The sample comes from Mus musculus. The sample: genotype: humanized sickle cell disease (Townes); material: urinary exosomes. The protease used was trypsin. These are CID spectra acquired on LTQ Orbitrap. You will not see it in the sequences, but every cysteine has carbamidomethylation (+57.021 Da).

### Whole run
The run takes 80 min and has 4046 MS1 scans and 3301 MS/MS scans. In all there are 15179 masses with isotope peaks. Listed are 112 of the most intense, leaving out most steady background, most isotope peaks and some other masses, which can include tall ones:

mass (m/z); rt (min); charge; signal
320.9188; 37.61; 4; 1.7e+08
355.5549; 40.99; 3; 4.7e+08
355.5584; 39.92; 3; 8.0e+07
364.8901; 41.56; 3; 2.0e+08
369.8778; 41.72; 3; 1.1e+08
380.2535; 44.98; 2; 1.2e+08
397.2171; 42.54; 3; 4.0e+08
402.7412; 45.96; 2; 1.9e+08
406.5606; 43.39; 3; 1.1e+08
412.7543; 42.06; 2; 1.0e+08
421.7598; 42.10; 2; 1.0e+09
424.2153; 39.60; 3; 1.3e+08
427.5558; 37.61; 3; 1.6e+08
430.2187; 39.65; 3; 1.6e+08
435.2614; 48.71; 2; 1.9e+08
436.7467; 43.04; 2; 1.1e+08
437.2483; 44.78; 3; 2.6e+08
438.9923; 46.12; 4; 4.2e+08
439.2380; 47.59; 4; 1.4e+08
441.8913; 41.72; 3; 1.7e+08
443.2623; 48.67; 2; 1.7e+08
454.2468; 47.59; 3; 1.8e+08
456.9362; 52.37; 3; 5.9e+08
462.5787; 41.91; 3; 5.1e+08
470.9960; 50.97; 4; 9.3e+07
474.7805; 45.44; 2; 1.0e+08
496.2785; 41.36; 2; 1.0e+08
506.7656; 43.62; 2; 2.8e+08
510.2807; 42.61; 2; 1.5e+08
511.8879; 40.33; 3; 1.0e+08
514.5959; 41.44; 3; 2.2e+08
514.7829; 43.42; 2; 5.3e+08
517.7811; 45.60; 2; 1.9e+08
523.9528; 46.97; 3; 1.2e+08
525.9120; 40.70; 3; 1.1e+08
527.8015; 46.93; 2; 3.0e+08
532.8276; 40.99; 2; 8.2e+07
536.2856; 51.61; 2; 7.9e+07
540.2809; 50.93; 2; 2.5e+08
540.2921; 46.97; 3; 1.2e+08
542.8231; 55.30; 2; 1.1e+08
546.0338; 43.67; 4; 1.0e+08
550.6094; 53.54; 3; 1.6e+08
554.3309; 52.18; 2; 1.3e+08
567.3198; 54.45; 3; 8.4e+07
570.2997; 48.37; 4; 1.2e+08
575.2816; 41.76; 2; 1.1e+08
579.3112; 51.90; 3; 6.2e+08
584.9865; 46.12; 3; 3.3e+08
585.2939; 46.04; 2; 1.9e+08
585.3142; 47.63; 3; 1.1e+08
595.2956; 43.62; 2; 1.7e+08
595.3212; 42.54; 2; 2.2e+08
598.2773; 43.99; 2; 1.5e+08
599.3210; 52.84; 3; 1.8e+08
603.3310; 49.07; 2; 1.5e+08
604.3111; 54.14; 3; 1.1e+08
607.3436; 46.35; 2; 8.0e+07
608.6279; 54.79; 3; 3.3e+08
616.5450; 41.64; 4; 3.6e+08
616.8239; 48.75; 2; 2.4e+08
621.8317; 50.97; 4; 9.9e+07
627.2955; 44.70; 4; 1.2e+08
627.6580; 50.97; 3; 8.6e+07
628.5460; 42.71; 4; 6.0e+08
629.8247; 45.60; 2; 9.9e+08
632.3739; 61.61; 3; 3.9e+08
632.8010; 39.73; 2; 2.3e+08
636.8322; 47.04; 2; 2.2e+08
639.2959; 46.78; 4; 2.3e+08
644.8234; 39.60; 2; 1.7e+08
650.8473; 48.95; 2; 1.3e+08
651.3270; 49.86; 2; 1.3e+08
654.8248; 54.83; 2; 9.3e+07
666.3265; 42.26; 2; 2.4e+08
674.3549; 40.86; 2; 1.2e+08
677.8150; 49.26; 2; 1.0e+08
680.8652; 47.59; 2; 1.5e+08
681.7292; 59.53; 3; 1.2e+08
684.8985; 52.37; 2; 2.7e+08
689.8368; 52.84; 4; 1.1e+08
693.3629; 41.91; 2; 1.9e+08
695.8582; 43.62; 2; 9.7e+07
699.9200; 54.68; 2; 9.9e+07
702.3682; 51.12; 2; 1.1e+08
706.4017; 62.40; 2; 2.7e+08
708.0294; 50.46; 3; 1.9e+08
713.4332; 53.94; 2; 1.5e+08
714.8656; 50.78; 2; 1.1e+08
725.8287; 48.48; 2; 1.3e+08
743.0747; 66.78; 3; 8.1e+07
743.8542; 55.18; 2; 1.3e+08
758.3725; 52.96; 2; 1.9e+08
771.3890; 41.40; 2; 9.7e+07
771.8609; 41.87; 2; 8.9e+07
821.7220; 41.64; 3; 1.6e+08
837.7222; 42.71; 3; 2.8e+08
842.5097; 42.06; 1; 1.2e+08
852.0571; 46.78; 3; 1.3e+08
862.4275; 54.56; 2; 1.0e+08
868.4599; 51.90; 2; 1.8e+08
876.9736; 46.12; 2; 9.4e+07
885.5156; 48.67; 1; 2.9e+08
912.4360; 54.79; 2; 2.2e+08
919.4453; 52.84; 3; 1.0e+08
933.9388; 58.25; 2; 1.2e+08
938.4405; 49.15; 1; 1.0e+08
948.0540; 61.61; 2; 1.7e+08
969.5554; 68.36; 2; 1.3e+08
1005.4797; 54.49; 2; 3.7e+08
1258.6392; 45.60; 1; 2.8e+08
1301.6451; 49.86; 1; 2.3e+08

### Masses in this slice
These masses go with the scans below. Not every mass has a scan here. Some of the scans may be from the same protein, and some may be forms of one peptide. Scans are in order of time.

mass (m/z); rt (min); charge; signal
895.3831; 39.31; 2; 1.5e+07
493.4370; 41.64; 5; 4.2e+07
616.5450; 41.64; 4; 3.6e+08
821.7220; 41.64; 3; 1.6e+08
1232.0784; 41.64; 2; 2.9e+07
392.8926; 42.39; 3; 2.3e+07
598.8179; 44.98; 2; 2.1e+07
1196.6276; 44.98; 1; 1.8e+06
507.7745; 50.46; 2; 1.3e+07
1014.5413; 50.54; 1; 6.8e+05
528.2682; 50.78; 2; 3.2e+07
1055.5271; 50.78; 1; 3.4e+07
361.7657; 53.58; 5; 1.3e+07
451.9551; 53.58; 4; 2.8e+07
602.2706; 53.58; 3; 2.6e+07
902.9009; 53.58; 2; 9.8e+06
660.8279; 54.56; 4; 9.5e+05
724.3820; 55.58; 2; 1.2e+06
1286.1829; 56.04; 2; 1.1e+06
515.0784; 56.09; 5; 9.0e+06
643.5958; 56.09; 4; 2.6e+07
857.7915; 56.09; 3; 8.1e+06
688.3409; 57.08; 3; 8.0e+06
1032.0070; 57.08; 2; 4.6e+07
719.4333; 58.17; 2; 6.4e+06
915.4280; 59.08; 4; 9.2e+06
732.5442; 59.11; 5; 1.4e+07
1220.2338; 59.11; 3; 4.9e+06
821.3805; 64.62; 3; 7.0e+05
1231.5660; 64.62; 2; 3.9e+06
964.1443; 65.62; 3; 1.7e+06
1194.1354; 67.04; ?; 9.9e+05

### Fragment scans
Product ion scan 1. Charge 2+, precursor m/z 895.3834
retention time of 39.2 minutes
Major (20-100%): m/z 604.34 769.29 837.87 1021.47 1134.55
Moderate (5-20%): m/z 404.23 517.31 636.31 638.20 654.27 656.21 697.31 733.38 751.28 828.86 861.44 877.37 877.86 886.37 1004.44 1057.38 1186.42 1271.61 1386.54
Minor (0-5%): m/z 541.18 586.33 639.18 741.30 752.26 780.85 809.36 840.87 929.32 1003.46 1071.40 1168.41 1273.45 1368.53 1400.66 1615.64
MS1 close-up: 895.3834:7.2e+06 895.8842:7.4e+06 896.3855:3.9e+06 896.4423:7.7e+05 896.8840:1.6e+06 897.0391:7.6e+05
Fragment assignments: nothing assigned
Ranked matches: no confident match

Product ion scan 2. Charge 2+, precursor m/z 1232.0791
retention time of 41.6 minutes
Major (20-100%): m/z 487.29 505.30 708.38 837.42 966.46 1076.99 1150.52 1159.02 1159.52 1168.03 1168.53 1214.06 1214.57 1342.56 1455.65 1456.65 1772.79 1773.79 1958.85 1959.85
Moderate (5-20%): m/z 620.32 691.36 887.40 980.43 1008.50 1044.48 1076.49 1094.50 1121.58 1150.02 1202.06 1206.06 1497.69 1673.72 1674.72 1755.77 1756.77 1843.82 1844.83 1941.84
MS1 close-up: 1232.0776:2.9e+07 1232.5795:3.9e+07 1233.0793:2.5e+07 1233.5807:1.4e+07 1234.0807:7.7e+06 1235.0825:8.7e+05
Fragment assignments: 505.30 = y4; 620.32 = y5; 691.36 = y6; 1008.50 = y9; 1121.58 = y10; 1497.69 = y13; 1755.77 = y15; 708.38 = b6; 837.42 = b7; 966.46 = b8; 1342.56 = b11; 1455.65 = b12; 1673.72 = b14; 1772.79 = b15; 1843.82 = b16; 1958.85 = b17; 1094.50 = b19 2+; 1159.02 = b20 2+; 487.29 = y4-H2O; 1941.84 = b17-NH3; 1150.02 = b20-H2O 2+; 1150.52 = b20-NH3 2+; 1159.52 = b20 2+ isotope; 1456.65 = b12 isotope; 1674.72 = b14 isotope; 1756.77 = y15 isotope; 1773.79 = b15 isotope; 1844.83 = b16 isotope; 1959.85 = b17 isotope
Ranked matches:
#1 VHTVRDEECSELSMVADKTEK - almost certain, 98%
From: Major urinary protein 17 (Mup17, B5X0G2)

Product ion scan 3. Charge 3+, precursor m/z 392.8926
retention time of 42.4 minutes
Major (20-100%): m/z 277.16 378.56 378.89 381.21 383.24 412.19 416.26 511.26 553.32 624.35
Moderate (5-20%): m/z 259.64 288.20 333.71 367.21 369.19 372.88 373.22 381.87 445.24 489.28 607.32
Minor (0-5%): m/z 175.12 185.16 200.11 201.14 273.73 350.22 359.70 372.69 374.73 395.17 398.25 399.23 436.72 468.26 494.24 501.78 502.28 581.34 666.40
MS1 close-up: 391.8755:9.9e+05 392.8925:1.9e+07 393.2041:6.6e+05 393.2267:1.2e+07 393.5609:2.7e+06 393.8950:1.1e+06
Fragment assignments: 175.12 = y1; 288.20 = y2; 416.26 = y3; 553.32 = y4; 277.16 = y4 2+; 666.40 = y5; 333.71 = y5 2+; 383.24 = y6 2+; 489.28 = y8 2+; 200.11 = b1; 412.19 = b3; 511.26 = b4; 624.35 = b5; 381.21 = b6 2+; 445.24 = b7 2+; 501.78 = b8 2+; 398.25 = y3-H2O; 399.23 = y3-NH3; 374.73 = y6-NH3 2+; 395.17 = b3-NH3; 494.24 = b4-NH3; 607.32 = b5-NH3; 372.69 = b6-NH3 2+; 436.72 = b7-NH3 2+; 350.22 = internal VLH; 502.28 = b8 2+ isotope
Ranked matches:
#1 [Carbamyl]-RPDVLHQLR - more likely than not, 80%
From: Complement factor D (Cfd, P03953), if the peptide is right

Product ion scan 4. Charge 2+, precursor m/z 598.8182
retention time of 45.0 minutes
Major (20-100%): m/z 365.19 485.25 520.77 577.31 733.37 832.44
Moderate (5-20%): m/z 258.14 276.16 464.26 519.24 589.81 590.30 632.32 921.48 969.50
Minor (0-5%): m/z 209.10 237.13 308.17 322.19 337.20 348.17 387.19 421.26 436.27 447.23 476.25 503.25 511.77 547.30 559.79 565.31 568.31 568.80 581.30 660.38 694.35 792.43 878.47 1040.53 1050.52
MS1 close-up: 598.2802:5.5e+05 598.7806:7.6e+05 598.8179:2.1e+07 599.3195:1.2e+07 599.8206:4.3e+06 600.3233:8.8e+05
Fragment assignments: 276.16 = y2; 519.24 = y5; 632.32 = y6; 733.37 = y7; 832.44 = y8; 365.19 = b3; 464.26 = b4; 565.31 = b5; 921.48 = b9; 1050.52 = b10; 258.14 = y2-H2O; 348.17 = b3-NH3; 447.23 = b4-NH3; 547.30 = b5-H2O; 660.38 = b6-H2O; 337.20 = a3; 436.27 = a4; 589.81 = prec-H2O 2+; 590.30 = prec-NH3 2+
Ranked matches:
#1 HINVTIEGGEK - almost certain, 99%
From: Multidrug resistance-associated protein 1 (Abcc1, O35379)

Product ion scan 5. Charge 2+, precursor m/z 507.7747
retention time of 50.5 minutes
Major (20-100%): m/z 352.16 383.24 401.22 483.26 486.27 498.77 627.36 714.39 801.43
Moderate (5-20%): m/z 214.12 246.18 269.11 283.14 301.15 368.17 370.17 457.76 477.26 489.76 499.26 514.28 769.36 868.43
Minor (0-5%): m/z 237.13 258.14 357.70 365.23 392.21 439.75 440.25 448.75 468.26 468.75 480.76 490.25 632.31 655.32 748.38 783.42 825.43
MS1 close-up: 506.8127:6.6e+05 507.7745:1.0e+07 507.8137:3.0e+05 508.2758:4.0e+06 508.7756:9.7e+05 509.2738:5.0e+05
Fragment assignments: 246.18 = y2; 383.24 = y3; 514.28 = y4; 627.36 = y5; 714.39 = y6; 357.70 = y6 2+; 801.43 = y7; 401.22 = y7 2+; 457.76 = y8 2+; 214.12 = b2; 301.15 = b3; 632.31 = b6; 769.36 = b7; 868.43 = b8; 365.23 = y3-H2O; 783.42 = y7-H2O; 392.21 = y7-H2O 2+; 448.75 = y8-H2O 2+; 283.14 = b3-H2O; 370.17 = b4-H2O; 483.26 = b5-H2O; 498.77 = prec-H2O 2+; 499.26 = prec-NH3 2+; 237.13 = internal HV; 269.11 = internal MH; 368.17 = internal MHV
Ranked matches:
#1 [Carbamyl]-GISSIMHVK - highly likely, 90%
From: Low-density lipoprotein receptor-related protein 2 (Lrp2, A2ARV4)

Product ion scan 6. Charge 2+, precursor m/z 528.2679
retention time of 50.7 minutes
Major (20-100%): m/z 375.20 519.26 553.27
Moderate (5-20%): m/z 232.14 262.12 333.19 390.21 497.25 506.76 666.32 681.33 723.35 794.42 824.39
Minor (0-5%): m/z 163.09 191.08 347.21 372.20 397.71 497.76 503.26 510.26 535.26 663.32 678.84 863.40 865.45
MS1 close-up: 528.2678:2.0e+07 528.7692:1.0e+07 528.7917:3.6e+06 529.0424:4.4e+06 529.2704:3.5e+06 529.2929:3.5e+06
Fragment assignments: 232.14 = y2; 333.19 = y3; 390.21 = y4; 553.27 = y5; 681.33 = y6; 794.42 = y7; 397.71 = y7 2+; 865.45 = y8; 191.08 = b1; 262.12 = b2; 375.20 = b3; 503.26 = b4; 666.32 = b5; 723.35 = b6; 824.39 = b7; 372.20 = y4-H2O; 535.26 = y5-H2O; 663.32 = y6-H2O; 863.40 = b8-H2O; 163.09 = a1; 347.21 = a3; 519.26 = prec-H2O 2+
Ranked matches:
#1 [Carbamyl]-FAIQYGTGR - highly likely, 90%
From: Napsin-A (Napsa, O09043)

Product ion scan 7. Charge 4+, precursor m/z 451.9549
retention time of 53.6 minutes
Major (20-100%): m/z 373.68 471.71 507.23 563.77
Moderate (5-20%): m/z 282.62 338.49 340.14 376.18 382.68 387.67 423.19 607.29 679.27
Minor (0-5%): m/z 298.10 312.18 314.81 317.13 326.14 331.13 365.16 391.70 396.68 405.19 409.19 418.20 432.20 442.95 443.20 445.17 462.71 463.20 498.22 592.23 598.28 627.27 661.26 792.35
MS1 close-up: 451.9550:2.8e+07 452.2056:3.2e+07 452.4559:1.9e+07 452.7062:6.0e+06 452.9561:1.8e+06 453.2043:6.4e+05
Fragment assignments: 312.18 = y2; 391.70 = y5 2+; 471.71 = y6 2+; 314.81 = y6 3+; 507.23 = y7 2+; 338.49 = y7 3+; 563.77 = y8 2+; 376.18 = y8 3+; 607.29 = y9 2+; 405.19 = y9 3+; 298.10 = b2; 445.17 = b3; 592.23 = b4; 679.27 = b5; 340.14 = b5 2+; 792.35 = b6; 396.68 = b6 2+; 432.20 = b7 2+; 463.20 = y6-NH3 2+; 598.28 = y9-H2O 2+; 661.26 = b5-H2O; 331.13 = b5-H2O 2+; 387.67 = b6-H2O 2+; 423.19 = b7-H2O 2+
Ranked matches:
#1 CHFFSLACWFHHR - almost certain, 99%
From: Napsin-A (Napsa, O09043)

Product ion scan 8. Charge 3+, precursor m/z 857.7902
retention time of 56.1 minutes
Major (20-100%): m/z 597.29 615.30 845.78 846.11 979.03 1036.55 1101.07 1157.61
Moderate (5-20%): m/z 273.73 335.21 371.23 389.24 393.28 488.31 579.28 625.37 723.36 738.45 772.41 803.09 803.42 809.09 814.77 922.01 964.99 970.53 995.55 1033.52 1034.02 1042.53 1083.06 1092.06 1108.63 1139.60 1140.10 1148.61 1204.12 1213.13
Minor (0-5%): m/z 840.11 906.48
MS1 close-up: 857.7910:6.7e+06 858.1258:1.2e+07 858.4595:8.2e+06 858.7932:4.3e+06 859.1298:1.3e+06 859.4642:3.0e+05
Fragment assignments: 389.24 = y3; 488.31 = y4; 625.37 = y5; 738.45 = y6; 995.55 = y8; 1108.63 = y9; 922.01 = y15 2+; 979.03 = y16 2+; 1036.55 = y17 2+; 1101.07 = y18 2+; 1157.61 = y19 2+; 814.77 = y20 3+; 371.23 = b3; 615.30 = b5; 1042.53 = b17 2+; 1092.06 = b18 2+; 1148.61 = b19 2+; 1213.13 = b20 2+; 970.53 = y16-NH3 2+; 597.29 = b5-H2O; 723.36 = b12-H2O 2+; 964.99 = b16-H2O 2+; 1033.52 = b17-H2O 2+; 1034.02 = b17-NH3 2+; 1083.06 = b18-H2O 2+; 1139.60 = b19-H2O 2+; 1140.10 = b19-NH3 2+; 1204.12 = b20-H2O 2+
Ranked matches:
#1 EKIEDNGNFRLFLEQIHVLEK - almost certain, 99%
From: Major urinary protein 2 (Mup2, P11589)

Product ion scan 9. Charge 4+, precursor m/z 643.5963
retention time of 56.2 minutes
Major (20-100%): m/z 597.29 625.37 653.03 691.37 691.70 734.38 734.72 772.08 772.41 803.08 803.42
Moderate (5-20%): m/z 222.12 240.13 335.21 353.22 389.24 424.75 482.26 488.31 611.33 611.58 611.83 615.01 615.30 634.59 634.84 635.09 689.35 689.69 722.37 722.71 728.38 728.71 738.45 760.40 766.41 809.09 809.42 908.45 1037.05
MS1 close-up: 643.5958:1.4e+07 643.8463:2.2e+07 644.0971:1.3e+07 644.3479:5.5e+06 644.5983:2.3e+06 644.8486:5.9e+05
The same neutral mass as scan 8, at another charge and at about the same time. Recurring here: that scan's b5, y3, y4, y5 and y6.
Fragment assignments: 389.24 = y3; 488.31 = y4; 625.37 = y5; 738.45 = y6; 615.01 = y15 3+; 653.03 = y16 3+; 691.37 = y17 3+; 734.38 = y18 3+; 772.08 = y19 3+; 611.33 = y20 4+; 615.30 = b5; 728.38 = b18 3+; 809.09 = b20 3+; 424.75 = y7-H2O 2+; 240.13 = b2-H2O; 353.22 = b3-H2O; 482.26 = b4-H2O; 597.29 = b5-H2O; 908.45 = b15-H2O 2+; 611.58 = y20 4+ isotope; 611.83 = y20 4+ 2nd isotope; 691.70 = y17 3+ isotope; 728.71 = b18 3+ isotope; 734.72 = y18 3+ isotope; 772.41 = y19 3+ isotope; 809.42 = b20 3+ isotope
Ranked matches:
#1 EKIEDNGNFRLFLEQIHVLEK - almost certain, 99%
From: Major urinary protein 2 (Mup2, P11589)

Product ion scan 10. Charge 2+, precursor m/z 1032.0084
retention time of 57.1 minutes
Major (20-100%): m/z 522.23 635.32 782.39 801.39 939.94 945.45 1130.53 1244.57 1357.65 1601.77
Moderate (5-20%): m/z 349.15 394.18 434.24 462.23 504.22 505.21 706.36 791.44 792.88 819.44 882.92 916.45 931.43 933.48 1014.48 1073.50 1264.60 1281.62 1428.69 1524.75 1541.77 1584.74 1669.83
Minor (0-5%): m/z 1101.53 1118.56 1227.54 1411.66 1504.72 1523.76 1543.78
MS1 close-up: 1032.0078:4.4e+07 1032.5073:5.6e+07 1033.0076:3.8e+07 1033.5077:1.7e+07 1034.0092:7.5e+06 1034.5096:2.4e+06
Fragment assignments: 394.18 = y3; 522.23 = y4; 635.32 = y5; 782.39 = y6; 945.45 = y7; 1073.50 = y8; 1130.53 = y9; 1244.57 = y10; 1357.65 = y11; 1504.72 = y12; 1601.77 = y13; 801.39 = y13 2+; 882.92 = y14 2+; 939.94 = y16 2+; 462.23 = b5; 706.36 = b7; 819.44 = b8; 933.48 = b9; 1118.56 = b11; 1281.62 = b12; 1428.69 = b13; 1541.77 = b14; 1669.83 = b15; 504.22 = y4-H2O; 505.21 = y4-NH3; 1227.54 = y10-NH3; 1584.74 = y13-NH3; 792.88 = y13-NH3 2+; 931.43 = y16-NH3 2+; 916.45 = b9-NH3; 1101.53 = b11-NH3; 1264.60 = b12-NH3; 1411.66 = b13-NH3; 1523.76 = b14-H2O; 1524.75 = b14-NH3; 434.24 = a5; 791.44 = a8; 349.15 = internal GQY
Ranked matches:
#1 AIGGYPFLNGQYFIQCSK - almost certain, 99%
From: Napsin-A (Napsa, O09043)

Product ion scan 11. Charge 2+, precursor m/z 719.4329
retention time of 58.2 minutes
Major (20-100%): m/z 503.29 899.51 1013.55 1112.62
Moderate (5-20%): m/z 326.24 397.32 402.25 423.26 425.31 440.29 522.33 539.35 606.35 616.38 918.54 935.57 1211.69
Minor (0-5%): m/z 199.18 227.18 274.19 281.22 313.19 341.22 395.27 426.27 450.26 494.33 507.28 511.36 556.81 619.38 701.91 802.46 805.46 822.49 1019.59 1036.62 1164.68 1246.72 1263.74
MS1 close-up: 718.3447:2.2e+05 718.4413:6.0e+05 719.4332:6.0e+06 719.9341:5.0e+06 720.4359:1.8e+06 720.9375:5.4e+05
Fragment assignments: 274.19 = y2; 402.25 = y3; 503.29 = y4; 616.38 = y5; 802.46 = y6; 899.51 = y7; 450.26 = y7 2+; 1013.55 = y8; 507.28 = y8 2+; 1112.62 = y9; 556.81 = y9 2+; 1211.69 = y10; 606.35 = y10 2+; 227.18 = b2; 326.24 = b3; 425.31 = b4; 539.35 = b5; 822.49 = b7; 935.57 = b8; 1036.62 = b9; 1164.68 = b10; 1263.74 = b11; 522.33 = b5-NH3; 619.38 = b6-NH3; 805.46 = b7-NH3; 918.54 = b8-NH3; 1019.59 = b9-NH3; 1246.72 = b11-NH3; 199.18 = a2; 397.32 = a4; 511.36 = a5; 313.19 = internal VVN; 426.27 = internal LVVN
Ranked matches:
#1 LLVVNPWLTQVR - almost certain, 99%
From: Low-density lipoprotein receptor-related protein 2 (Lrp2, A2ARV4)

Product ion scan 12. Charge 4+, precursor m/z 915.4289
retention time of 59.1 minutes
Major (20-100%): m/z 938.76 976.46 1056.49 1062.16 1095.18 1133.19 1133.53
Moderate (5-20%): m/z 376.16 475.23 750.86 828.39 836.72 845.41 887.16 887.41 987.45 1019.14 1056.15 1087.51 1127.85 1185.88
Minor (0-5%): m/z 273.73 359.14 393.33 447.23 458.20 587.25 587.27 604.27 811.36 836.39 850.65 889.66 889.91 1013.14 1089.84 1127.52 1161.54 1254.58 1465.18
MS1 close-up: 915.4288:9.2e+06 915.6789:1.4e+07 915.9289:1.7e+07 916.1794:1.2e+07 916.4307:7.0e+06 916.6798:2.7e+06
Fragment assignments: 587.27 = y5; 750.86 = y12 2+; 887.41 = y15 2+; 987.45 = y17 2+; 1087.51 = y19 2+; 836.39 = y21 3+; 938.76 = y24 3+; 976.46 = y25 3+; 1019.14 = y26 3+; 1062.16 = y27 3+; 1095.18 = y28 3+; 1133.19 = y29 3+; 376.16 = b3; 475.23 = b4; 604.27 = b5; 845.41 = b7; 359.14 = b3-NH3; 458.20 = b4-NH3; 587.25 = b5-NH3; 828.39 = b7-NH3; 447.23 = a4; 836.72 = y21 3+ isotope; 1133.53 = y29 3+ isotope
Ranked matches:
#1 NFNVEQISGYWFSIAEASDEREKIEEHGSMR - highly likely, 90%
From: Major urinary protein 21 (Mup21, Q80YX8)

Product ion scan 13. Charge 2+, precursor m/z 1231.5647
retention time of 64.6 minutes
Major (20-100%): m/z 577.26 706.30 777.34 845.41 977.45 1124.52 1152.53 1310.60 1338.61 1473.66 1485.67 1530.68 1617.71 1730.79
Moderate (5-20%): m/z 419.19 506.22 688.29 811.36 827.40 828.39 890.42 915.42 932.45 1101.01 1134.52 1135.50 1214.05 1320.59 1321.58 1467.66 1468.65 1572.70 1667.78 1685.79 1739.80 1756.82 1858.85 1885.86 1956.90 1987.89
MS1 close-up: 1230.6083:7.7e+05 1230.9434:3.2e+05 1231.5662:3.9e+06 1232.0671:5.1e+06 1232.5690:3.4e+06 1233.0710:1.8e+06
Fragment assignments: 419.19 = y3; 506.22 = y4; 577.26 = y5; 706.30 = y6; 777.34 = y7; 890.42 = y8; 977.45 = y9; 1124.52 = y10; 1310.60 = y11; 1473.66 = y12; 1530.68 = y13; 1617.71 = y14; 1730.79 = y15; 1858.85 = y16; 1987.89 = y17; 1101.01 = y19 2+; 845.41 = b7; 932.45 = b8; 1152.53 = b10; 1338.61 = b11; 1485.67 = b12; 1572.70 = b13; 1685.79 = b14; 1756.82 = b15; 1885.86 = b16; 1956.90 = b17; 688.29 = y6-H2O; 827.40 = b7-H2O; 828.39 = b7-NH3; 915.42 = b8-NH3; 1134.52 = b10-H2O; 1135.50 = b10-NH3; 1320.59 = b11-H2O; 1321.58 = b11-NH3; 1467.66 = b12-H2O; 1468.65 = b12-NH3; 1667.78 = b14-H2O; 1739.80 = b15-NH3
Ranked matches:
#1 NFNVEQISGYWFSIAEASDER - almost certain, 99%
From: Major urinary protein 21 (Mup21, Q80YX8)

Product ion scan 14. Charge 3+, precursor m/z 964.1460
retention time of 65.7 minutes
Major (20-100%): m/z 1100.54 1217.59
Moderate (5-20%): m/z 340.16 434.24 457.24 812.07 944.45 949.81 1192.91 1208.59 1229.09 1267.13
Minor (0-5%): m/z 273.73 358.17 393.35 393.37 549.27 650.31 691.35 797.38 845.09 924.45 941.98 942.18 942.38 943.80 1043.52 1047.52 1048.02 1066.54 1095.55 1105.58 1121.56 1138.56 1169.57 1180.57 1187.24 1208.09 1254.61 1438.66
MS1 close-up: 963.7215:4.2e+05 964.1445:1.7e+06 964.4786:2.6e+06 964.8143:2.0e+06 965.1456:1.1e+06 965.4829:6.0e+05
Fragment assignments: 434.24 = y3; 549.27 = y4; 650.31 = y5; 797.38 = y6; 944.45 = y7; 1043.52 = y8; 1180.57 = y9; 1438.66 = y11; 1100.54 = y18 2+; 1217.59 = y20 2+; 1267.13 = y21 2+; 358.17 = b4; 457.24 = b5; 691.35 = b7; 1105.58 = b11; 924.45 = b17 2+; 1047.52 = b19 2+; 1229.09 = b22 2+; 1208.59 = y20-H2O 2+; 340.16 = b4-H2O; 1048.02 = b19 2+ isotope
Ranked matches:
#1 [Carbamyl]-GGSLVPHPFGISLFEEHVFFTDWTK - more likely than not, 75%
From: Low-density lipoprotein receptor-related protein 2 (Lrp2, A2ARV4), if the peptide is right

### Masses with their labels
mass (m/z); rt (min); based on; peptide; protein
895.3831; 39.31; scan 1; no label; -
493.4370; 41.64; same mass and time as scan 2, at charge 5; VHTVRDEECSELSMVADKTEK; Mup17
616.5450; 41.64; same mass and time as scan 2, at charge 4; VHTVRDEECSELSMVADKTEK; Mup17
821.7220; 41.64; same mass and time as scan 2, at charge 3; VHTVRDEECSELSMVADKTEK; Mup17
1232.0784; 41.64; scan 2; VHTVRDEECSELSMVADKTEK; Mup17
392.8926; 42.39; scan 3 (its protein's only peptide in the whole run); [Carbamyl]-RPDVLHQLR (uncertain); Cfd, if the peptide is right (rests on one peptide)
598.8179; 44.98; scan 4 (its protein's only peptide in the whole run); HINVTIEGGEK; Abcc1 (rests on one peptide)
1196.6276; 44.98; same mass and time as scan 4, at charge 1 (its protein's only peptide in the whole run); HINVTIEGGEK; Abcc1 (rests on one peptide)
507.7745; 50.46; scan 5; [Carbamyl]-GISSIMHVK; Lrp2
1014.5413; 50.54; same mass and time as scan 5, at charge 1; [Carbamyl]-GISSIMHVK; Lrp2
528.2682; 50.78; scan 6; [Carbamyl]-FAIQYGTGR; Napsa
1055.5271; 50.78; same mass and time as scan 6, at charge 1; [Carbamyl]-FAIQYGTGR; Napsa
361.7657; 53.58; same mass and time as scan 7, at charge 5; CHFFSLACWFHHR; Napsa
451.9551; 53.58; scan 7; CHFFSLACWFHHR; Napsa
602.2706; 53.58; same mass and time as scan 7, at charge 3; CHFFSLACWFHHR; Napsa
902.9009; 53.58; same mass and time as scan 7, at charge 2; CHFFSLACWFHHR; Napsa
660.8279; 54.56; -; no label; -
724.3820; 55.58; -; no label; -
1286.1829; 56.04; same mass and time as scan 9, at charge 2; EKIEDNGNFRLFLEQIHVLEK; Mup2
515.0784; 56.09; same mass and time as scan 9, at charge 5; EKIEDNGNFRLFLEQIHVLEK; Mup2
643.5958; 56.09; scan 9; EKIEDNGNFRLFLEQIHVLEK; Mup2
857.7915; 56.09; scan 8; EKIEDNGNFRLFLEQIHVLEK; Mup2
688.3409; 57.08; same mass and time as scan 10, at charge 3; AIGGYPFLNGQYFIQCSK; Napsa
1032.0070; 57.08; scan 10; AIGGYPFLNGQYFIQCSK; Napsa
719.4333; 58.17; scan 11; LLVVNPWLTQVR; Lrp2
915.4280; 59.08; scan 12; NFNVEQISGYWFSIAEASDEREKIEEHGSMR; Mup21
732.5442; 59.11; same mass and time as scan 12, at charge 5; NFNVEQISGYWFSIAEASDEREKIEEHGSMR; Mup21
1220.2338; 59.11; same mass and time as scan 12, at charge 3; NFNVEQISGYWFSIAEASDEREKIEEHGSMR; Mup21
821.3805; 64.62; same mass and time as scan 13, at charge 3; NFNVEQISGYWFSIAEASDER; Mup21
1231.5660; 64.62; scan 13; NFNVEQISGYWFSIAEASDER; Mup21
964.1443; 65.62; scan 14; [Carbamyl]-GGSLVPHPFGISLFEEHVFFTDWTK (uncertain); Lrp2, if the peptide is right
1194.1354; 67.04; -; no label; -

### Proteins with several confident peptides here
- Scans 5 and 11: 2 peptides of Low-density lipoprotein receptor-related protein 2 (Lrp2, A2ARV4). These scans cover residues 952-960 and 4310-4321 of its 4660 residues. Scan 14 may belong here too.
- Scans 6, 7 and 10: 3 peptides of Napsin-A (Napsa, O09043). These scans cover residues 104-116, 132-140 and 297-314 of its 419 residues.
- Scans 12 and 13: 2 peptides of Major urinary protein 21 (Mup21, Q80YX8). These scans cover residues 28-58 of its 181 residues.